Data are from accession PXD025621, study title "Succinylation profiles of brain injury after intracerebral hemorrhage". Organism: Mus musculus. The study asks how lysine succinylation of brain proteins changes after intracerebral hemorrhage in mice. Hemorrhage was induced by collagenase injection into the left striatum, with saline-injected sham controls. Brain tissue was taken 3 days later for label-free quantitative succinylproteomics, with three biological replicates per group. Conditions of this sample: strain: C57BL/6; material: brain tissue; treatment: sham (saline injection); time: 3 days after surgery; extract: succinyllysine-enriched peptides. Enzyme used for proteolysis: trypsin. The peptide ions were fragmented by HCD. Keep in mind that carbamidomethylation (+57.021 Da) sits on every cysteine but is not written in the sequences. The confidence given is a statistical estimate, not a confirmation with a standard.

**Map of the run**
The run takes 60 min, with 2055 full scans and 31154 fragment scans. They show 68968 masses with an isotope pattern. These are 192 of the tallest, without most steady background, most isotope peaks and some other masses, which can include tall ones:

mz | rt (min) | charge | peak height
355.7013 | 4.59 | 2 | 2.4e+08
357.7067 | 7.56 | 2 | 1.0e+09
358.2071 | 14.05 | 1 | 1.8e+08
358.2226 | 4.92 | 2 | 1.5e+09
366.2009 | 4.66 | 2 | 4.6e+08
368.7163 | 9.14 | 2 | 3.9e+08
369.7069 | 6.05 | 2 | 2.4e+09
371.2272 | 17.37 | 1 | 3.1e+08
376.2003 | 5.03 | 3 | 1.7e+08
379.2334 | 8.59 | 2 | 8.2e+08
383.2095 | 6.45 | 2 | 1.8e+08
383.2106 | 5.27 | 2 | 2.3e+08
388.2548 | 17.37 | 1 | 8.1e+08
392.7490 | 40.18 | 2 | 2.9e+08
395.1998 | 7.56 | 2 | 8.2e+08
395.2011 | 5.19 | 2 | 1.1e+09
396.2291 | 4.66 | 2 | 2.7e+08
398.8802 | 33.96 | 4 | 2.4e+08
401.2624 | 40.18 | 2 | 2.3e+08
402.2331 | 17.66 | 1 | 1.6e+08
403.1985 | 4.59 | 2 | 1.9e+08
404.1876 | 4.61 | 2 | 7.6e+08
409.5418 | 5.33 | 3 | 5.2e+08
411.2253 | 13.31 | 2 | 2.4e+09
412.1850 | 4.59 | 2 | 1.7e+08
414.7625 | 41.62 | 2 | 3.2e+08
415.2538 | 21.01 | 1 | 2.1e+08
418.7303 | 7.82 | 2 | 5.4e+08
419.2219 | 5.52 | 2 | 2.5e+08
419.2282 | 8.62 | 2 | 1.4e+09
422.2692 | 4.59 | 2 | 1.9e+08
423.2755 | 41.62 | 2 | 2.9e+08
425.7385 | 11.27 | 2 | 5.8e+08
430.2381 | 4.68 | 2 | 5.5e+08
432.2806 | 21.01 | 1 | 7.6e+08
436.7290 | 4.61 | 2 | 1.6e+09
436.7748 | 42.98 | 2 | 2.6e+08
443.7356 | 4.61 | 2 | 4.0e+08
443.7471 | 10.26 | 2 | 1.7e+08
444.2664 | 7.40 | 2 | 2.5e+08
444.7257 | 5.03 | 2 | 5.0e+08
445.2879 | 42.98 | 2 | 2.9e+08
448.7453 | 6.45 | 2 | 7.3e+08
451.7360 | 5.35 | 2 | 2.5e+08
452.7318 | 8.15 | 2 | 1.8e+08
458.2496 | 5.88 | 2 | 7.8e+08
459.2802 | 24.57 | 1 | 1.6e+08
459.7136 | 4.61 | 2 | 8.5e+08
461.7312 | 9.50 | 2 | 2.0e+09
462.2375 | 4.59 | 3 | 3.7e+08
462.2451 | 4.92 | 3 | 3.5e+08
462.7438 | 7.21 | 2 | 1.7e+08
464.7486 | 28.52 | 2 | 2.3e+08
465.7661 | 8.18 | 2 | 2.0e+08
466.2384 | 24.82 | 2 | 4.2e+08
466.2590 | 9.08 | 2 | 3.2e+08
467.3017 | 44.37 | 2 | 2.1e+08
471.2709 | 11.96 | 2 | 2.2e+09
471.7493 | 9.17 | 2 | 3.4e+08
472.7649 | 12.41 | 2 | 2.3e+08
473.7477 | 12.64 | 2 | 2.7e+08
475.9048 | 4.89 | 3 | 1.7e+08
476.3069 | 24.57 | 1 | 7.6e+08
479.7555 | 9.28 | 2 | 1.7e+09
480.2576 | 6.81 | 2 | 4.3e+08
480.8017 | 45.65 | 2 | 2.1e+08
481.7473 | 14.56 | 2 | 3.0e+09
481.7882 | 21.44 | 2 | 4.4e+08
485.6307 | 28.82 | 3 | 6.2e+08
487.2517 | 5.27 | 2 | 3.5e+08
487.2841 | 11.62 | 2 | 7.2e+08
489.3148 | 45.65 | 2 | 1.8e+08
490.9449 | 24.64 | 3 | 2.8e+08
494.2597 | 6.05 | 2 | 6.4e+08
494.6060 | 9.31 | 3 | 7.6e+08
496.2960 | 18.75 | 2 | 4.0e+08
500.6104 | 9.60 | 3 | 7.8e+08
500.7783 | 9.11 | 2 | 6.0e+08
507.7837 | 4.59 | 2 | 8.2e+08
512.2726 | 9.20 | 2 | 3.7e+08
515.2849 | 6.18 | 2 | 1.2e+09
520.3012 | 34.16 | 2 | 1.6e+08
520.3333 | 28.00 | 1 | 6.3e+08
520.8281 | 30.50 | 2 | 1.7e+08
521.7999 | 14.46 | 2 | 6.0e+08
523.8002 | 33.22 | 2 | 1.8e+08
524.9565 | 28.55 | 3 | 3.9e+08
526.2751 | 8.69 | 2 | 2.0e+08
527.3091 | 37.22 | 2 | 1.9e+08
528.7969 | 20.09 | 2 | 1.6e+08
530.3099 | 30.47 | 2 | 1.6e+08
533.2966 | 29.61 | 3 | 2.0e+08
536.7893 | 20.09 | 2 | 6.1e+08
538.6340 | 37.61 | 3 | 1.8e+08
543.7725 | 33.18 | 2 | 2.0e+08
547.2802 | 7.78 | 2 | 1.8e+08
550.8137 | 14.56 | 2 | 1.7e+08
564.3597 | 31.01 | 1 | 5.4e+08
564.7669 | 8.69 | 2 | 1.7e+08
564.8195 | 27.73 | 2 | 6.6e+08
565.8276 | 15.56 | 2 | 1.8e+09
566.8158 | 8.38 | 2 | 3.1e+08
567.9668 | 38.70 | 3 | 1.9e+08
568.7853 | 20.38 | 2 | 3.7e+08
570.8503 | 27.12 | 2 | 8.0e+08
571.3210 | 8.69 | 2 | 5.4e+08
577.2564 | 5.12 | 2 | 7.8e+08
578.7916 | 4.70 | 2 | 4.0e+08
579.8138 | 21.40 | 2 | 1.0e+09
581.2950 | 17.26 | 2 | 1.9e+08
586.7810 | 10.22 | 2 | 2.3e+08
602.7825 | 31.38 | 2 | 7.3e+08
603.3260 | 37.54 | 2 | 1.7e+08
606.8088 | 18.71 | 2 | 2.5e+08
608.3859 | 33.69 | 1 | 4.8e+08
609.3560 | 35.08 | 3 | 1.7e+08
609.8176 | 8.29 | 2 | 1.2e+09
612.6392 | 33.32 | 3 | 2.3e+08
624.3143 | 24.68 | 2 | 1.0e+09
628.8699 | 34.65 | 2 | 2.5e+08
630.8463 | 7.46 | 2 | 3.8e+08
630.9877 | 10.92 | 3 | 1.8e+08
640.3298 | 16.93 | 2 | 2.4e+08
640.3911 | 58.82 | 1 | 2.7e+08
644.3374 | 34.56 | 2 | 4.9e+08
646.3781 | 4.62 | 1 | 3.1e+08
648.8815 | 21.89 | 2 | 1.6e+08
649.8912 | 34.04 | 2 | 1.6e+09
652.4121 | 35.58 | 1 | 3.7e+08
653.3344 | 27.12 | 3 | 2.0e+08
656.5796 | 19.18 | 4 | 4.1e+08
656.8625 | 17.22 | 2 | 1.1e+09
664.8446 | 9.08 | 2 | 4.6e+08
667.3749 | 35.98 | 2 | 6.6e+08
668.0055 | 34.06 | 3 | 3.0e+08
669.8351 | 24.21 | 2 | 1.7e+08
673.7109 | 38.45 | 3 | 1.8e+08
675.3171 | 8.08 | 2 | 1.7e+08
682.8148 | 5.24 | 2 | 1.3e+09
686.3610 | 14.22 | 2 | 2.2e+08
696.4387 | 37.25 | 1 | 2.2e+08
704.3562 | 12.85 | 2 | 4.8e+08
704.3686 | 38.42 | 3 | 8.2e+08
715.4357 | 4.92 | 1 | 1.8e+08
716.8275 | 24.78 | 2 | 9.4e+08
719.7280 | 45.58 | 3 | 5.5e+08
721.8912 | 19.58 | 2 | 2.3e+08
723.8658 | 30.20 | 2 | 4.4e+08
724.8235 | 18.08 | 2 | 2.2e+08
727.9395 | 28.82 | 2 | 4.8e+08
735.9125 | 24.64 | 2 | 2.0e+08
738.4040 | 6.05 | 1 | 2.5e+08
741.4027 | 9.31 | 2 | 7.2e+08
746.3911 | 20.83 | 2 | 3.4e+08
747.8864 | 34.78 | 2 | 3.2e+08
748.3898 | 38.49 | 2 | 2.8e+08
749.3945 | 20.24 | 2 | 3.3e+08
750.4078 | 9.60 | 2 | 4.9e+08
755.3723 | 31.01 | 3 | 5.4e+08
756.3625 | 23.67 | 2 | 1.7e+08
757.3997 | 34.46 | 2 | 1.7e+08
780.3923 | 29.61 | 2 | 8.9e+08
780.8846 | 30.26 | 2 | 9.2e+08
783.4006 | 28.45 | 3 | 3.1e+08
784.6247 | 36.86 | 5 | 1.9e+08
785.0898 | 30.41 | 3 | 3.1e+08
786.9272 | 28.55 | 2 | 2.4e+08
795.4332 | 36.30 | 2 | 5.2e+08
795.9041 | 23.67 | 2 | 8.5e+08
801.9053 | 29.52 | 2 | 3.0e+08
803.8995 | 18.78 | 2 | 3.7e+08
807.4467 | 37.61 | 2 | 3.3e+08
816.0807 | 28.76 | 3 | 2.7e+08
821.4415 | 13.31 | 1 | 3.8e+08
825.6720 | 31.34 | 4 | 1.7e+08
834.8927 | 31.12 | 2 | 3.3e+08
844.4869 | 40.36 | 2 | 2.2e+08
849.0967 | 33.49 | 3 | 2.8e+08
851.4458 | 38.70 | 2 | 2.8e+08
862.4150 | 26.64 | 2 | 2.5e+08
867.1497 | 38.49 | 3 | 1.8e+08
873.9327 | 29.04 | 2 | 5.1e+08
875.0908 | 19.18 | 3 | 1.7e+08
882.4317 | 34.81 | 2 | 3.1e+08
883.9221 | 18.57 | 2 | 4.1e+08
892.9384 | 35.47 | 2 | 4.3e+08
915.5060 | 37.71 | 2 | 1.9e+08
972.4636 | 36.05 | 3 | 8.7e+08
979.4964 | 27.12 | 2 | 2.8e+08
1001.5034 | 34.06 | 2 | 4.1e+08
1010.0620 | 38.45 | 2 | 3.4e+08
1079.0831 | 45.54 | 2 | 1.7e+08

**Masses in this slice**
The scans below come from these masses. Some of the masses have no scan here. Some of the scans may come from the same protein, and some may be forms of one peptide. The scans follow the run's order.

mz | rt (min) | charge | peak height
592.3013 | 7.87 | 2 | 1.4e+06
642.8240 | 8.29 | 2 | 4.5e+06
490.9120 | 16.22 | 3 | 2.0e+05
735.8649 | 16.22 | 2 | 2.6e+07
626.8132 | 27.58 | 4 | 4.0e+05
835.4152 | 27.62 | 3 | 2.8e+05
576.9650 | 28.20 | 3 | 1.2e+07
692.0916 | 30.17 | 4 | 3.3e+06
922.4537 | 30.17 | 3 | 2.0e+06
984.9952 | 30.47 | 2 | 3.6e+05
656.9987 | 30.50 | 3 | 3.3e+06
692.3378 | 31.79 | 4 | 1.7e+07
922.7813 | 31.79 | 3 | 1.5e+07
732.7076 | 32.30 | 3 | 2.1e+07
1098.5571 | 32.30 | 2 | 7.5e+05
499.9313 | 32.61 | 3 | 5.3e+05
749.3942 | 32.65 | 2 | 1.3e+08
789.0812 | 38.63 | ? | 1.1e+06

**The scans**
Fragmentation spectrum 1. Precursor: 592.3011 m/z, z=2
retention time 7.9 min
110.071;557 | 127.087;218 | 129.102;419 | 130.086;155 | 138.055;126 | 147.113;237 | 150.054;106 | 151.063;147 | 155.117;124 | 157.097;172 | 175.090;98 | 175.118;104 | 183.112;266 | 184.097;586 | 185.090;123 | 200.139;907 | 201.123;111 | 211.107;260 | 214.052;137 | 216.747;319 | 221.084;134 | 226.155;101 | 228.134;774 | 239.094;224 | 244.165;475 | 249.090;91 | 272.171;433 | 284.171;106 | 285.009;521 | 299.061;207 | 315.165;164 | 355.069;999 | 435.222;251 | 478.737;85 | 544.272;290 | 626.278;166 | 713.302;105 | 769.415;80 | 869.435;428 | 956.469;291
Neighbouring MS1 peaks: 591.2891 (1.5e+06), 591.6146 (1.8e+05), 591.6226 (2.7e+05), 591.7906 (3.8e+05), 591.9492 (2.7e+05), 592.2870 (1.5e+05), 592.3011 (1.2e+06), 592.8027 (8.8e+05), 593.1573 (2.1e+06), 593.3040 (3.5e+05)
Fragment ions: 129.102: y1-H2O; 130.086: y1-NH3; 147.113: y1; 200.139: a2; 211.107: b2-NH3; 226.155: y2-H2O; 228.134: b2; 244.165: y2; 315.165: b3; 435.222: y8++; 478.737: y9++; 544.272: y6; 626.278: int PK[Succinyl]GGGE; 869.435: y8; 956.469: y9
Rank 1: NLSPK[Succinyl]GGGEPK
Probability: 90%
Protein: Superoxide dismutase [Mn], mitochondrial (Sod2, P09671)

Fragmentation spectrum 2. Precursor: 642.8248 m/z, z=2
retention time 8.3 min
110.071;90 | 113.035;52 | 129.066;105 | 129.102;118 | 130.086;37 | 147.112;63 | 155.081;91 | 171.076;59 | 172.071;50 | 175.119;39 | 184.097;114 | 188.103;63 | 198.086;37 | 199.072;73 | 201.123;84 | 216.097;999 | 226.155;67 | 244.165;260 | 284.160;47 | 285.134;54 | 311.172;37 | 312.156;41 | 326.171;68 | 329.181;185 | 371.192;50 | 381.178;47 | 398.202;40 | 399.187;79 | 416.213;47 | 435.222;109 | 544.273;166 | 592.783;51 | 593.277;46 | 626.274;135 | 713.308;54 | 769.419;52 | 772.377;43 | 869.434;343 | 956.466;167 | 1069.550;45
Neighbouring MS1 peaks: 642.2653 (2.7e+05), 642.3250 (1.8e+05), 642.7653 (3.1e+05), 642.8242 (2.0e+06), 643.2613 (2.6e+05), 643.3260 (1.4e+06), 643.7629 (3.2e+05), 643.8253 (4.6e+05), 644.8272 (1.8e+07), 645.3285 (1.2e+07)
Compared with scan 1, this peptide measures about 101.05 Da heavier. The peaks in common include that scan's y1, y2, y6, y8, y8++ and y9. Shifted by that mass: scan 1's b2 to 329.181 (b3 here), b3 to 416.213 (b4 here).
Fragment ions: 129.102: y1-H2O; 130.086: y1-NH3; 147.112: y1; 172.071: int GGG; 188.103: a2; 198.086: b2-H2O; 199.072: b2-NH3; 201.123: int LS; 216.097: b2; 226.155: y2-H2O; 244.165: y2; 311.172: b3-H2O; 312.156: b3-NH3; 326.171: int PK[Succinyl]; 329.181: b3; 371.192: b6++; 398.202: b4-H2O; 399.187: b4-NH3; 416.213: b4; 435.222: y8++; 544.273: y6; 626.274: int PK[Succinyl]GGGE; 772.377: y7; 869.434: y8; 956.466: y9; 1069.550: y10
Rank 1: TNLSPK[Succinyl]GGGEPK
Probability: 90%
Protein: Superoxide dismutase [Mn], mitochondrial (Sod2, P09671)

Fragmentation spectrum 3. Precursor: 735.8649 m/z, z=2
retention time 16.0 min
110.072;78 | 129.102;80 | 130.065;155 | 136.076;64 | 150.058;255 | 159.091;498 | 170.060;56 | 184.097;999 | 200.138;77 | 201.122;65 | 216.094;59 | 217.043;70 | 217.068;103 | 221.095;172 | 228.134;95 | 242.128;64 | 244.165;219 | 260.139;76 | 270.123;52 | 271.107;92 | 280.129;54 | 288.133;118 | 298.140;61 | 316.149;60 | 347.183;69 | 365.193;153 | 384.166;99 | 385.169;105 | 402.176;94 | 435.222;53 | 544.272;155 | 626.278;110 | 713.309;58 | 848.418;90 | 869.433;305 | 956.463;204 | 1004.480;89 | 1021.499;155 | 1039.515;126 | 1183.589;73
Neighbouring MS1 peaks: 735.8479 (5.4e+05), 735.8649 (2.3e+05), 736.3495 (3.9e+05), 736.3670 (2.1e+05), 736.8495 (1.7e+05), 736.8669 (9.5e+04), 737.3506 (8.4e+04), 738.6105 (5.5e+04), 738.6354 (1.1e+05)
Against scan 2, this peptide measures about 186.08 Da heavier. Shared peaks include that scan's y2, y6, y8, y8++ and y9. Shifted by that mass: that scan's b2 to 402.176 (b3 here).
Fragment ions: 129.102: y1-H2O; 159.091: W immonium; 244.165: y2; 260.139: a2; 270.123: b2-H2O; 288.133: b2; 384.166: b3-H2O; 402.176: b3; 435.222: y8++; 544.272: y6; 626.278: int PK[Succinyl]GGGE; 869.433: y8; 956.463: y9; 1183.589: y11
Rank 1: WTNLSPK[Succinyl]GGGEPK
Probability: 90%
Protein: Superoxide dismutase [Mn], mitochondrial (Sod2, P09671)

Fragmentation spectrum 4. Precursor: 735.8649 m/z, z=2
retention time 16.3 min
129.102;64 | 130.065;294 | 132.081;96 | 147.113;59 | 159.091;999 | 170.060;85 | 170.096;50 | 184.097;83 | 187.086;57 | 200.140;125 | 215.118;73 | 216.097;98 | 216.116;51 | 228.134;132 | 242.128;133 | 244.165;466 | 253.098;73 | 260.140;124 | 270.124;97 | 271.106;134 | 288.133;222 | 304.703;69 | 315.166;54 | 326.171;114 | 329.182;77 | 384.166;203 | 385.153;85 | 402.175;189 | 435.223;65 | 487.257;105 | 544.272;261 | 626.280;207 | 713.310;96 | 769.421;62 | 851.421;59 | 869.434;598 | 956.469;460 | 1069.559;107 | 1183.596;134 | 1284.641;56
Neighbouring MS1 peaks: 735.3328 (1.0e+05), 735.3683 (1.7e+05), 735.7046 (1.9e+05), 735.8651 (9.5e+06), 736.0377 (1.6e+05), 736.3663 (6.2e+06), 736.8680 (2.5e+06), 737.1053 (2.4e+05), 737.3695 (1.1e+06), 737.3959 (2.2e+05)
Same precursor as scan 3 and at about the same time. The peaks in common include scan 3's b2, b3, y2, y6, y8, y8++, y9 and y11.
Fragment ions: 129.102: y1-H2O; 147.113: y1; 159.091: W immonium; 200.140: int NL-CO; 216.097: int TN; 228.134: int NL; 244.165: y2; 260.140: a2; 270.124: b2-H2O; 288.133: b2; 315.166: int NLS; 326.171: int PK[Succinyl]; 329.182: int TNL; 384.166: b3-H2O; 385.153: b3-NH3; 402.175: b3; 435.223: y8++; 544.272: y6; 626.280: int PK[Succinyl]GGGE; 851.421: y8-H2O; 869.434: y8; 956.469: y9; 1069.559: y10; 1183.596: y11; 1284.641: y12
Rank 1: WTNLSPK[Succinyl]GGGEPK
Probability: 90%
Protein: Superoxide dismutase [Mn], mitochondrial (Sod2, P09671)

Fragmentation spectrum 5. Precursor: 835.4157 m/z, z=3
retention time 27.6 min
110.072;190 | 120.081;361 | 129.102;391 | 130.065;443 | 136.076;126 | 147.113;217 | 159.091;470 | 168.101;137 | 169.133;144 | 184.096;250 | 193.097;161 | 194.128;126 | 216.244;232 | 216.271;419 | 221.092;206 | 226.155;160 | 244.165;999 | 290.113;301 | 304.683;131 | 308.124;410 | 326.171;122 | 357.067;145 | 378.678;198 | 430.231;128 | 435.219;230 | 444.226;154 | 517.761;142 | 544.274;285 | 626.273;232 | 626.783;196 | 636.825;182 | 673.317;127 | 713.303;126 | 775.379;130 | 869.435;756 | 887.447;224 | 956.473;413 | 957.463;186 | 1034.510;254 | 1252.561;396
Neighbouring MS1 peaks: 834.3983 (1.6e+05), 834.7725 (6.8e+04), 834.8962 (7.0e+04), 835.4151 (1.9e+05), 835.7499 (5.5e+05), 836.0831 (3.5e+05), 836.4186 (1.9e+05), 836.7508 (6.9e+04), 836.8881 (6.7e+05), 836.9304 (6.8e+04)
Fragment ions: 110.072: H immonium; 120.081: F immonium; 129.102: y1-H2O; 147.113: y1; 159.091: W immonium; 226.155: y2-H2O; 244.165: y2; 326.171: int PK[Succinyl]; 378.678: b8-H2O++; 430.231: y4; 435.219: y8++; 444.226: b9++; 517.761: b10++; 544.274: y6; 626.273: int PK[Succinyl]GGGE; 673.317: b7; 869.435: y8; 887.447: b9; 956.473: y9; 1034.510: b10
Rank 1: GGGHINHTIFWTNLSPK[Succinyl]GGGEPK
Probability: 40%
Protein: Superoxide dismutase [Mn], mitochondrial (Sod2, P09671), if the peptide is right

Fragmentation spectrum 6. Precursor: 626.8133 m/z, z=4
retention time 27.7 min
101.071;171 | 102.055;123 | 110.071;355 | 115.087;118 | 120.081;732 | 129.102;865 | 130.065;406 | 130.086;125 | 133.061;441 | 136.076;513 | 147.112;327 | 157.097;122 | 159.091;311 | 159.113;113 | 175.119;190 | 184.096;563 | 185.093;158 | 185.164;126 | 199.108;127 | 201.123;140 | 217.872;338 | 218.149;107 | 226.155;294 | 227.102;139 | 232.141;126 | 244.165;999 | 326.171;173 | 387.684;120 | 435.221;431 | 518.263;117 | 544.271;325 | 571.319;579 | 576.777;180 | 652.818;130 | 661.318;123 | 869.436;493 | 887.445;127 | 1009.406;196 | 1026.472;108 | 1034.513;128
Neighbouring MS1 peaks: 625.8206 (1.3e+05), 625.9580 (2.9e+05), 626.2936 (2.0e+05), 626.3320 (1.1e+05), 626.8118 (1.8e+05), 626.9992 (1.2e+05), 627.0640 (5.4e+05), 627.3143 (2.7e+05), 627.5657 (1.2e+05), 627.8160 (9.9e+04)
Fragment ions: 102.055: E immonium; 110.071: H immonium; 120.081: F immonium; 129.102: y1-H2O; 130.086: y1-NH3; 147.112: y1; 157.097: int SP-CO; 159.091: W immonium; 185.093: int SP; 199.108: int EP-CO; 201.123: int LS; 226.155: y2-H2O; 227.102: int EP; 244.165: y2; 326.171: int PK[Succinyl]; 387.684: b8++; 435.221: y8++; 544.271: y6; 661.318: b12++; 869.436: y8; 887.445: b9; 1034.513: b10
Rank 1: GGGHINHTIFWTNLSPK[Succinyl]GGGEPK
Probability: 40%
Protein: Superoxide dismutase [Mn], mitochondrial (Sod2, P09671), if the peptide is right

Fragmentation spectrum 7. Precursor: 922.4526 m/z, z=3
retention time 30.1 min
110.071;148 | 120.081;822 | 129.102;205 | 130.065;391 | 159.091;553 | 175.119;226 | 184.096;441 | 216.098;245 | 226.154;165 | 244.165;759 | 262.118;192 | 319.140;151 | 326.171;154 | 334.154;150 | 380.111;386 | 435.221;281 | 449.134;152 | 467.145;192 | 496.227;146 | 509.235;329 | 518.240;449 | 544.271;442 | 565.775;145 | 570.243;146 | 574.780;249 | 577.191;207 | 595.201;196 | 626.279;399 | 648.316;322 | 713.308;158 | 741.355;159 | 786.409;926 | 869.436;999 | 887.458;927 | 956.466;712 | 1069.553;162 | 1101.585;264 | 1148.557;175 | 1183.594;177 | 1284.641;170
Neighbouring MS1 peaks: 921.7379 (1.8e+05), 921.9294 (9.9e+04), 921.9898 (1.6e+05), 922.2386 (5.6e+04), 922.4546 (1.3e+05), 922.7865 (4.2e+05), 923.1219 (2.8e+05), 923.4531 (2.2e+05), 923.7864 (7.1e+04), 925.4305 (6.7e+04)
Against scan 3, the neutral mass is about 1294.62 Da heavier. Shared peaks include that scan's y2, y6, y8, y8++, y9 and y11.
Fragment ions: 110.071: H immonium; 120.081: F immonium; 129.102: y1-H2O; 159.091: W immonium; 216.098: int TN; 226.154: y2-H2O; 244.165: y2; 262.118: b2; 319.140: b3; 326.171: int PK[Succinyl]; 334.154: int FW; 435.221: y8++; 509.235: b10-H2O++; 518.240: b10++; 544.271: y6; 565.775: b11-H2O++; 570.243: b6; 574.780: b11++; 626.279: int PK[Succinyl]GGGE; 648.316: b12++; 741.355: b13++; 869.436: y8; 956.466: y9; 1069.553: y10; 1148.557: b11; 1183.594: y11; 1284.641: y12
Rank 1: FNGGGHINHTIFWTNLSPK[Succinyl]GGGEPK
Probability: 99%
Protein: Superoxide dismutase [Mn], mitochondrial (Sod2, P09671)

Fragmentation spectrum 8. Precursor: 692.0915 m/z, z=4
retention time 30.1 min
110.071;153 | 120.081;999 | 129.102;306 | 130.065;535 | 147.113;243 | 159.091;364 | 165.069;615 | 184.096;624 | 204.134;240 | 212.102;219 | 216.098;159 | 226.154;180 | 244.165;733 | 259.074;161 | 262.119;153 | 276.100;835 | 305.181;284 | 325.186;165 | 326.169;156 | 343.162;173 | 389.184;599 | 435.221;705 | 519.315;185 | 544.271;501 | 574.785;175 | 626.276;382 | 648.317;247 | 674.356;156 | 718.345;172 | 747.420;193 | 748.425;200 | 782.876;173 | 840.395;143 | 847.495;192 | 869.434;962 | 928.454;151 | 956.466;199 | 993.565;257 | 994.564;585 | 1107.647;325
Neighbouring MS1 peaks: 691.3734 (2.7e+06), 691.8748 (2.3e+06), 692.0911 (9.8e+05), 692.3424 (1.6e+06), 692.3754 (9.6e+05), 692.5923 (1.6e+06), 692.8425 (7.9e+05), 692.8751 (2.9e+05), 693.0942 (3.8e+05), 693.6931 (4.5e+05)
Same neutral mass as scan 7, at another charge and at about the same time. Shared peaks include scan 7's b2, b11++, b12++, y2, y6, y8, y8++ and y9.
Fragment ions: 110.071: H immonium; 120.081: F immonium; 129.102: y1-H2O; 147.113: y1; 159.091: W immonium; 216.098: int TN; 226.154: y2-H2O; 244.165: y2; 262.119: b2; 326.169: int PK[Succinyl]; 343.162: int K[Succinyl]GG; 435.221: y8++; 544.271: y6; 574.785: b11++; 626.276: int PK[Succinyl]GGGE; 648.317: b12++; 782.876: b14-H2O++; 840.395: b15-NH3++; 869.434: y8; 956.466: y9
Rank 1: FNGGGHINHTIFWTNLSPK[Succinyl]GGGEPK
Probability: 90%
Protein: Superoxide dismutase [Mn], mitochondrial (Sod2, P09671)

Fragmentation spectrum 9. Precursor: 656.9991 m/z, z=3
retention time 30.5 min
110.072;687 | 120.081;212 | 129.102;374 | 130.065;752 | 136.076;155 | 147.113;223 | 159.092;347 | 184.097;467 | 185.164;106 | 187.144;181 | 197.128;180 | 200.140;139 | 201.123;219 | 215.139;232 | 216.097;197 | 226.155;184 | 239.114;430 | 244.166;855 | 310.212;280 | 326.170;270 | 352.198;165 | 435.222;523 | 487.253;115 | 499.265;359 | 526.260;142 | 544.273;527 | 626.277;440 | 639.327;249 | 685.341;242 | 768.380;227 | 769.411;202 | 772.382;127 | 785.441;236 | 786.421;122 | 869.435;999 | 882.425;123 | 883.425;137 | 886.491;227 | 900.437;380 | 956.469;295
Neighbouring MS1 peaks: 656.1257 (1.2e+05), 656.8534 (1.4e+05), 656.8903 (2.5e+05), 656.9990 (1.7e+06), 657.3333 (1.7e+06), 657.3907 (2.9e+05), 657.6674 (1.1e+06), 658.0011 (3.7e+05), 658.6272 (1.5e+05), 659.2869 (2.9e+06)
Compared with scan 3, this peptide measures about 498.26 Da heavier. The peaks in common include scan 3's y2, y6, y8, y8++ and y9. Shifted by that mass: that scan's b3 to 900.437 (b7 here).
Fragment ions: 110.072: H immonium; 120.081: F immonium; 129.102: y1-H2O; 147.113: y1; 159.092: W immonium; 187.144: int TI-CO; 197.128: int TI-H2O; 201.123: int LS; 215.139: int TI; 216.097: int TN; 226.155: y2-H2O; 239.114: b2; 244.166: y2; 326.170: int PK[Succinyl]; 352.198: b3; 435.222: y8++; 487.253: y5; 499.265: b4; 526.260: y6-H2O; 544.273: y6; 626.277: int PK[Succinyl]GGGE; 685.341: b5; 768.380: b6-H2O; 772.382: y7; 869.435: y8; 882.425: b7-H2O; 883.425: b7-H2O 13C; 900.437: b7; 956.469: y9
Rank 1: HTIFWTNLSPK[Succinyl]GGGEPK
Probability: 90%
Protein: Superoxide dismutase [Mn], mitochondrial (Sod2, P09671)

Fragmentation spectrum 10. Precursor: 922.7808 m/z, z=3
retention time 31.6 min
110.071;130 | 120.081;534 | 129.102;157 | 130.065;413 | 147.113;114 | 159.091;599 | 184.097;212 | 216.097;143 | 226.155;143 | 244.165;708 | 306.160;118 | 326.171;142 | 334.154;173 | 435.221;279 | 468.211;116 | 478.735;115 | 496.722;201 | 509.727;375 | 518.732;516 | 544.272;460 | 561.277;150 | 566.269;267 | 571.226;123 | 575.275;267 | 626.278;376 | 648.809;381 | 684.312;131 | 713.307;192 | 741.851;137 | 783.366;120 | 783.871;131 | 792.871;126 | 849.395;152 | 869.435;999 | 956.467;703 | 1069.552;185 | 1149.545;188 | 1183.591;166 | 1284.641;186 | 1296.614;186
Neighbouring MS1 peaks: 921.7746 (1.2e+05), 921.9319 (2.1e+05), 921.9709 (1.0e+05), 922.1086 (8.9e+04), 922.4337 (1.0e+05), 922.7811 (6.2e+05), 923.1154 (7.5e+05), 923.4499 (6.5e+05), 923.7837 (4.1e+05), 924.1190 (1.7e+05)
Fragment ions: 110.071: H immonium; 120.081: F immonium; 129.102: y1-H2O; 147.113: y1; 159.091: W immonium; 216.097: int TN; 226.155: y2-H2O; 244.165: y2; 306.160: int FW-CO; 326.171: int PK[Succinyl]; 334.154: int FW; 435.221: y8++; 468.211: b9++; 478.735: y9++; 509.727: b10-H2O++; 518.732: b10++; 544.272: y6; 566.269: b11-H2O++; 571.226: b6; 575.275: b11++; 626.278: int PK[Succinyl]GGGE; 648.809: b12++; 684.312: b7; 741.851: b13++; 783.366: b14-H2O++; 783.871: b14-H2O++ 13C; 849.395: b15++; 869.435: y8; 956.467: y9; 1069.552: y10; 1149.545: b11; 1183.591: y11; 1284.641: y12; 1296.614: b12
Rank 1: FN[Deamidated]GGGHINHTIFWTNLSPK[Succinyl]GGGEPK
Probability: 40%
Protein: Superoxide dismutase [Mn], mitochondrial (Sod2, P09671), if the peptide is right

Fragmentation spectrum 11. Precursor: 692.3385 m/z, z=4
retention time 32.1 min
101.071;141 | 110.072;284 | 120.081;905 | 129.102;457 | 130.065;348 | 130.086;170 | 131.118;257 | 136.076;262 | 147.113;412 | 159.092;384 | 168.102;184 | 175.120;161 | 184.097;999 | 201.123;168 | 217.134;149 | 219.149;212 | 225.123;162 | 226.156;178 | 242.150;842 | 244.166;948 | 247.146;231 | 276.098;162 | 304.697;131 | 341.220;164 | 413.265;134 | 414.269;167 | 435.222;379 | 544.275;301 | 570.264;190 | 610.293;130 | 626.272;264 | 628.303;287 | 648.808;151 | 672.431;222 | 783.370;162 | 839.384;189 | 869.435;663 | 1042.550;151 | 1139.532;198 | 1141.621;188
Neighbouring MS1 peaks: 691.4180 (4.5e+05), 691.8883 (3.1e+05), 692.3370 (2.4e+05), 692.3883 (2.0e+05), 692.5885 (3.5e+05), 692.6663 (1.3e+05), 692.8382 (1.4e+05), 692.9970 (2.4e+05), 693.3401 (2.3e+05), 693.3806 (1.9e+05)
Fragment ions: 110.072: H immonium; 120.081: F immonium; 129.102: y1-H2O; 130.086: y1-NH3; 147.113: y1; 159.092: W immonium; 226.156: y2-H2O; 244.166: y2; 435.222: y8++; 544.275: y6; 648.808: b12++; 783.370: b14-H2O++; 869.435: y8
Rank 1: FN[Deamidated]GGGHINHTIFWTNLSPK[Succinyl]GGGEPK
Probability: 35%
Protein: Superoxide dismutase [Mn], mitochondrial (Sod2, P09671), if the peptide is right

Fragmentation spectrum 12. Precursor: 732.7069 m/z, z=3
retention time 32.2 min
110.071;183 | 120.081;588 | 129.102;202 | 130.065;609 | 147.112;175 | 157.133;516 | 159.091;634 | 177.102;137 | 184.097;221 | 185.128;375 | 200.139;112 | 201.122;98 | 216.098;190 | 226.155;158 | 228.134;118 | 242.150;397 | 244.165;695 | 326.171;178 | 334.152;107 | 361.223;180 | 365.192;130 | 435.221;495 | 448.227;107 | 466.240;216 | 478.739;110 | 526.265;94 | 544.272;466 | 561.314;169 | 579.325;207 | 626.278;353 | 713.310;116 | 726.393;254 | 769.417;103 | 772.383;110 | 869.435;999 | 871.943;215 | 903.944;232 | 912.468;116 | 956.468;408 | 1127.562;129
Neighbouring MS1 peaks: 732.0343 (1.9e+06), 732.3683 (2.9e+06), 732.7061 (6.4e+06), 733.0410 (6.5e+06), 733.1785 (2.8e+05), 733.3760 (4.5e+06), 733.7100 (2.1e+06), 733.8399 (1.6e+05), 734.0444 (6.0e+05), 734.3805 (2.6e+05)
Compared with scan 9, the neutral mass is about 227.12 Da heavier. Shared peaks include scan 9's y1, y2, y6, y7, y8, y8++ and y9. Shifted by that mass: that scan's b2 to 466.240 (b4 here), b3 to 579.325 (b5 here), b4 to 726.393 (b6 here), b5 to 912.468 (b7 here), b7 to 1127.562 (b9 here).
Fragment ions: 110.071: H immonium; 120.081: F immonium; 129.102: y1-H2O; 147.112: y1; 159.091: W immonium; 200.139: a2; 201.122: int LS; 216.098: int TN; 226.155: y2-H2O; 228.134: b2; 244.165: y2; 326.171: int PK[Succinyl]; 334.152: int FW; 365.192: b3; 435.221: y8++; 448.227: b4-H2O; 466.240: b4; 478.739: y9++; 526.265: y6-H2O; 544.272: y6; 561.314: b5-H2O; 579.325: b5; 626.278: int PK[Succinyl]GGGE; 726.393: b6; 772.383: y7; 869.435: y8; 903.944: b16-NH3++; 912.468: b7; 956.468: y9; 1127.562: b9
Rank 1: INHTIFWTNLSPK[Succinyl]GGGEPK
Probability: 90%
Protein: Superoxide dismutase [Mn], mitochondrial (Sod2, P09671)

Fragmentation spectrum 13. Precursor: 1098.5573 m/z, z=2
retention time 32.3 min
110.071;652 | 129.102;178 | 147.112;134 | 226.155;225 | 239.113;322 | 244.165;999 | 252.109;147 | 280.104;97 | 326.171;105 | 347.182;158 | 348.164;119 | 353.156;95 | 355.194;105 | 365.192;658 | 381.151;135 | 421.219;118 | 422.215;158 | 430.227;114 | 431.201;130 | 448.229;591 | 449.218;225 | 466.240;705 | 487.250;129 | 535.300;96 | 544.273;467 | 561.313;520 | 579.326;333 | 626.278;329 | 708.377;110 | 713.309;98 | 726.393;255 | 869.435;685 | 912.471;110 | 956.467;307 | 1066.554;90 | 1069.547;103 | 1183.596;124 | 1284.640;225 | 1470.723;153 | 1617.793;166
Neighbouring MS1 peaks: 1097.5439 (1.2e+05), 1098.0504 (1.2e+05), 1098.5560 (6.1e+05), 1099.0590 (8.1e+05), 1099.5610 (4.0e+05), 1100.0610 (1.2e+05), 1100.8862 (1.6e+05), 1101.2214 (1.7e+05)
Same neutral mass as scan 12, in a different charge state and at about the same time. The peaks in common include scan 12's b5, b6, b7, y1, y2, y6, y8 and y9.
Fragment ions: 110.071: H immonium; 129.102: y1-H2O; 147.112: y1; 226.155: y2-H2O; 239.113: int HT; 244.165: y2; 252.109: int NH; 326.171: int PK[Succinyl]; 347.182: b3-H2O; 348.164: b3-NH3; 353.156: int NHT; 355.194: y3-H2O; 365.192: b3; 430.227: y4; 448.229: b4-H2O; 449.218: b4-NH3; 466.240: b4; 487.250: y5; 544.273: y6; 561.313: b5-H2O; 579.326: b5; 626.278: int PK[Succinyl]GGGE; 708.377: b6-H2O; 726.393: b6; 869.435: y8; 912.471: b7; 956.467: y9; 1069.547: y10; 1183.596: y11; 1284.640: y12; 1470.723: y13; 1617.793: y14
Rank 1: INHTIFWTNLSPK[Succinyl]GGGEPK
Probability: 90%
Protein: Superoxide dismutase [Mn], mitochondrial (Sod2, P09671)

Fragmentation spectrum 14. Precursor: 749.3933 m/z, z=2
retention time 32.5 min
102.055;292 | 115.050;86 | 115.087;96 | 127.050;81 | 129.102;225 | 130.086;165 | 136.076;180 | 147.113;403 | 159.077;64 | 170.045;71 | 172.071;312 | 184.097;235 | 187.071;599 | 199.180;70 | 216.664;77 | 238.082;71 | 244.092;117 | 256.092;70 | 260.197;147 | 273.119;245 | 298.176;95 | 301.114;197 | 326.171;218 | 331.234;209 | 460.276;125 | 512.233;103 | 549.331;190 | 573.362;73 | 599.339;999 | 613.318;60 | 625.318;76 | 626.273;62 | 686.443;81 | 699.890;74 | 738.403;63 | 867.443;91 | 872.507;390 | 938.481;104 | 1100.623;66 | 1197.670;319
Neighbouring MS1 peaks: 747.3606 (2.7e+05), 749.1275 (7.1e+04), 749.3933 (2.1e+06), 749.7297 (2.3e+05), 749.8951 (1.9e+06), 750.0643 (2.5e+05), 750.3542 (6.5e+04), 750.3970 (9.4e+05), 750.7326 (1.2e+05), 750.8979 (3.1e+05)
Fragment ions: 102.055: E immonium; 115.050: b2; 129.102: y1-H2O; 130.086: y1-NH3; 147.113: y1; 159.077: int GE-CO; 172.071: b3; 187.071: int GE; 244.092: int GGE; 260.197: y2; 273.119: a4; 298.176: int PK[Succinyl]-CO; 301.114: b4; 326.171: int PK[Succinyl]; 331.234: y3; 460.276: y4; 512.233: int GEPK[Succinyl]; 573.362: y5; 599.339: y10++; 625.318: int PK[Succinyl]GEL; 626.273: b6; 686.443: y6; 738.403: int PK[Succinyl]GELL; 872.507: y8; 1100.623: y9; 1197.670: y10
Rank 1: GGGEPK[Succinyl]GELLEAIK
Probability: 99%
Protein: Superoxide dismutase [Mn], mitochondrial (Sod2, P09671)

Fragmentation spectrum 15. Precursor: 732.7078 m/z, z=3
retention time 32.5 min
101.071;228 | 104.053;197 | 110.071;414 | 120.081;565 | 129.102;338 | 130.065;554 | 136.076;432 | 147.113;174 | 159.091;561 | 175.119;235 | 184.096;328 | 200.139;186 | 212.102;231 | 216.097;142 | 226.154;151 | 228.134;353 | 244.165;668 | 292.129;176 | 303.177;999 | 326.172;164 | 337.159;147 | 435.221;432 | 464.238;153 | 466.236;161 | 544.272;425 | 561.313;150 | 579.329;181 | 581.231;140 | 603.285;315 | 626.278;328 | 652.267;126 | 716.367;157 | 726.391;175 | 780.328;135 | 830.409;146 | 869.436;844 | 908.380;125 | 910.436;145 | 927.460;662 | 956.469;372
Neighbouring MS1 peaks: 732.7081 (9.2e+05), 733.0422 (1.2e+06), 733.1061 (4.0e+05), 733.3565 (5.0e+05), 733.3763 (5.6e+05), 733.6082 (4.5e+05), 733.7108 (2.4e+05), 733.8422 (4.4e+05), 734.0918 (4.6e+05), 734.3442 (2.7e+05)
Same neutral mass as scan 13, at another charge and at about the same time. Recurring here: that scan's b4, b5, b6, y1, y2, y6, y8 and y9.
Fragment ions: 110.071: H immonium; 120.081: F immonium; 129.102: y1-H2O; 147.113: y1; 159.091: W immonium; 200.139: a2; 216.097: int TN; 226.154: y2-H2O; 228.134: b2; 244.165: y2; 326.172: int PK[Succinyl]; 435.221: y8++; 466.236: b4; 544.272: y6; 561.313: b5-H2O; 579.329: b5; 626.278: int PK[Succinyl]GGGE; 726.391: b6; 869.436: y8; 956.469: y9
Rank 1: INHTIFWTNLSPK[Succinyl]GGGEPK
Probability: 90%
Protein: Superoxide dismutase [Mn], mitochondrial (Sod2, P09671)

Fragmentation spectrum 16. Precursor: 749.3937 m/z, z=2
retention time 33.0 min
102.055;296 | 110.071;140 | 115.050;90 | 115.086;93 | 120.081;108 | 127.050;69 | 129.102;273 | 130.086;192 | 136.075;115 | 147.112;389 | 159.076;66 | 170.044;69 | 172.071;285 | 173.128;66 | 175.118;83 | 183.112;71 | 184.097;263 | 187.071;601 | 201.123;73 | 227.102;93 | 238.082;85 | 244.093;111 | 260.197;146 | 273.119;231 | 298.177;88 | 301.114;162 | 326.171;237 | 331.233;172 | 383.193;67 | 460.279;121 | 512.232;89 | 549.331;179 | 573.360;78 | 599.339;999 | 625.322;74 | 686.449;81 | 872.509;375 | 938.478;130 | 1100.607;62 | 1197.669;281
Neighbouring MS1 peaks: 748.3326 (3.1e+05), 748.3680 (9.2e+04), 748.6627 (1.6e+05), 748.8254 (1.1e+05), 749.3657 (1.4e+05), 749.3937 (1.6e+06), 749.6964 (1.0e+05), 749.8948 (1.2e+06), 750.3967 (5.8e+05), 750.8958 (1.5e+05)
Same precursor as scan 14. The peaks in common include scan 14's y2, y3, y4, y5, y6, y8, y10 and y10++.
Fragment ions: 102.055: E immonium; 115.050: b2; 129.102: y1-H2O; 130.086: y1-NH3; 147.112: y1; 159.076: int GE-CO; 172.071: b3; 187.071: int GE; 227.102: int EP; 244.093: int GGE; 260.197: y2; 273.119: a4; 298.177: int PK[Succinyl]-CO; 301.114: b4; 326.171: int PK[Succinyl]; 331.233: y3; 383.193: int PK[Succinyl]G; 460.279: y4; 512.232: int GEPK[Succinyl]; 573.360: y5; 599.339: y10++; 625.322: int PK[Succinyl]GEL; 686.449: y6; 872.509: y8; 1197.669: y10
Rank 1: GGGEPK[Succinyl]GELLEAIK
Probability: 99%
Protein: Superoxide dismutase [Mn], mitochondrial (Sod2, P09671)

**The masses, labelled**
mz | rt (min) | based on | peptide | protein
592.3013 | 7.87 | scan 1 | NLSPK[Succinyl]GGGEPK | Sod2
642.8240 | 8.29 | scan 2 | TNLSPK[Succinyl]GGGEPK | Sod2
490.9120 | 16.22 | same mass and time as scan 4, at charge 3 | WTNLSPK[Succinyl]GGGEPK | Sod2
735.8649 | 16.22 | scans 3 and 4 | WTNLSPK[Succinyl]GGGEPK | Sod2
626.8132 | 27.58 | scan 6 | GGGHINHTIFWTNLSPK[Succinyl]GGGEPK (only a guess) | Sod2, if the peptide is right
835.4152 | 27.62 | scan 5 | GGGHINHTIFWTNLSPK[Succinyl]GGGEPK (only a guess) | Sod2, if the peptide is right
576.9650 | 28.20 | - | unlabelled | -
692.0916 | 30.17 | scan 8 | FNGGGHINHTIFWTNLSPK[Succinyl]GGGEPK | Sod2
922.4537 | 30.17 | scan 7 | FNGGGHINHTIFWTNLSPK[Succinyl]GGGEPK | Sod2
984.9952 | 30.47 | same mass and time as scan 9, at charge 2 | HTIFWTNLSPK[Succinyl]GGGEPK | Sod2
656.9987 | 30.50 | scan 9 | HTIFWTNLSPK[Succinyl]GGGEPK | Sod2
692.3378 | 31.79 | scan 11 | FN[Deamidated]GGGHINHTIFWTNLSPK[Succinyl]GGGEPK (only a guess) | Sod2, if the peptide is right
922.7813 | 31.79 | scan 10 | FN[Deamidated]GGGHINHTIFWTNLSPK[Succinyl]GGGEPK (only a guess) | Sod2, if the peptide is right
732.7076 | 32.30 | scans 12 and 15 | INHTIFWTNLSPK[Succinyl]GGGEPK | Sod2
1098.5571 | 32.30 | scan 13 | INHTIFWTNLSPK[Succinyl]GGGEPK | Sod2
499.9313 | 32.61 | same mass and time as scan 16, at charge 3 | GGGEPK[Succinyl]GELLEAIK | Sod2
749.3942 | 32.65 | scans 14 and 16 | GGGEPK[Succinyl]GELLEAIK | Sod2
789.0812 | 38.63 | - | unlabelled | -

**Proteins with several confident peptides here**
- Scans 1, 2, 3, 4, 7, 8, 9, 12, 13, 14, 15 and 16: 7 peptides of Superoxide dismutase [Mn], mitochondrial (Sod2, P09671). These scans cover residues 90-122 of its 222 residues. Scans 5, 6, 10 and 11 may belong here too.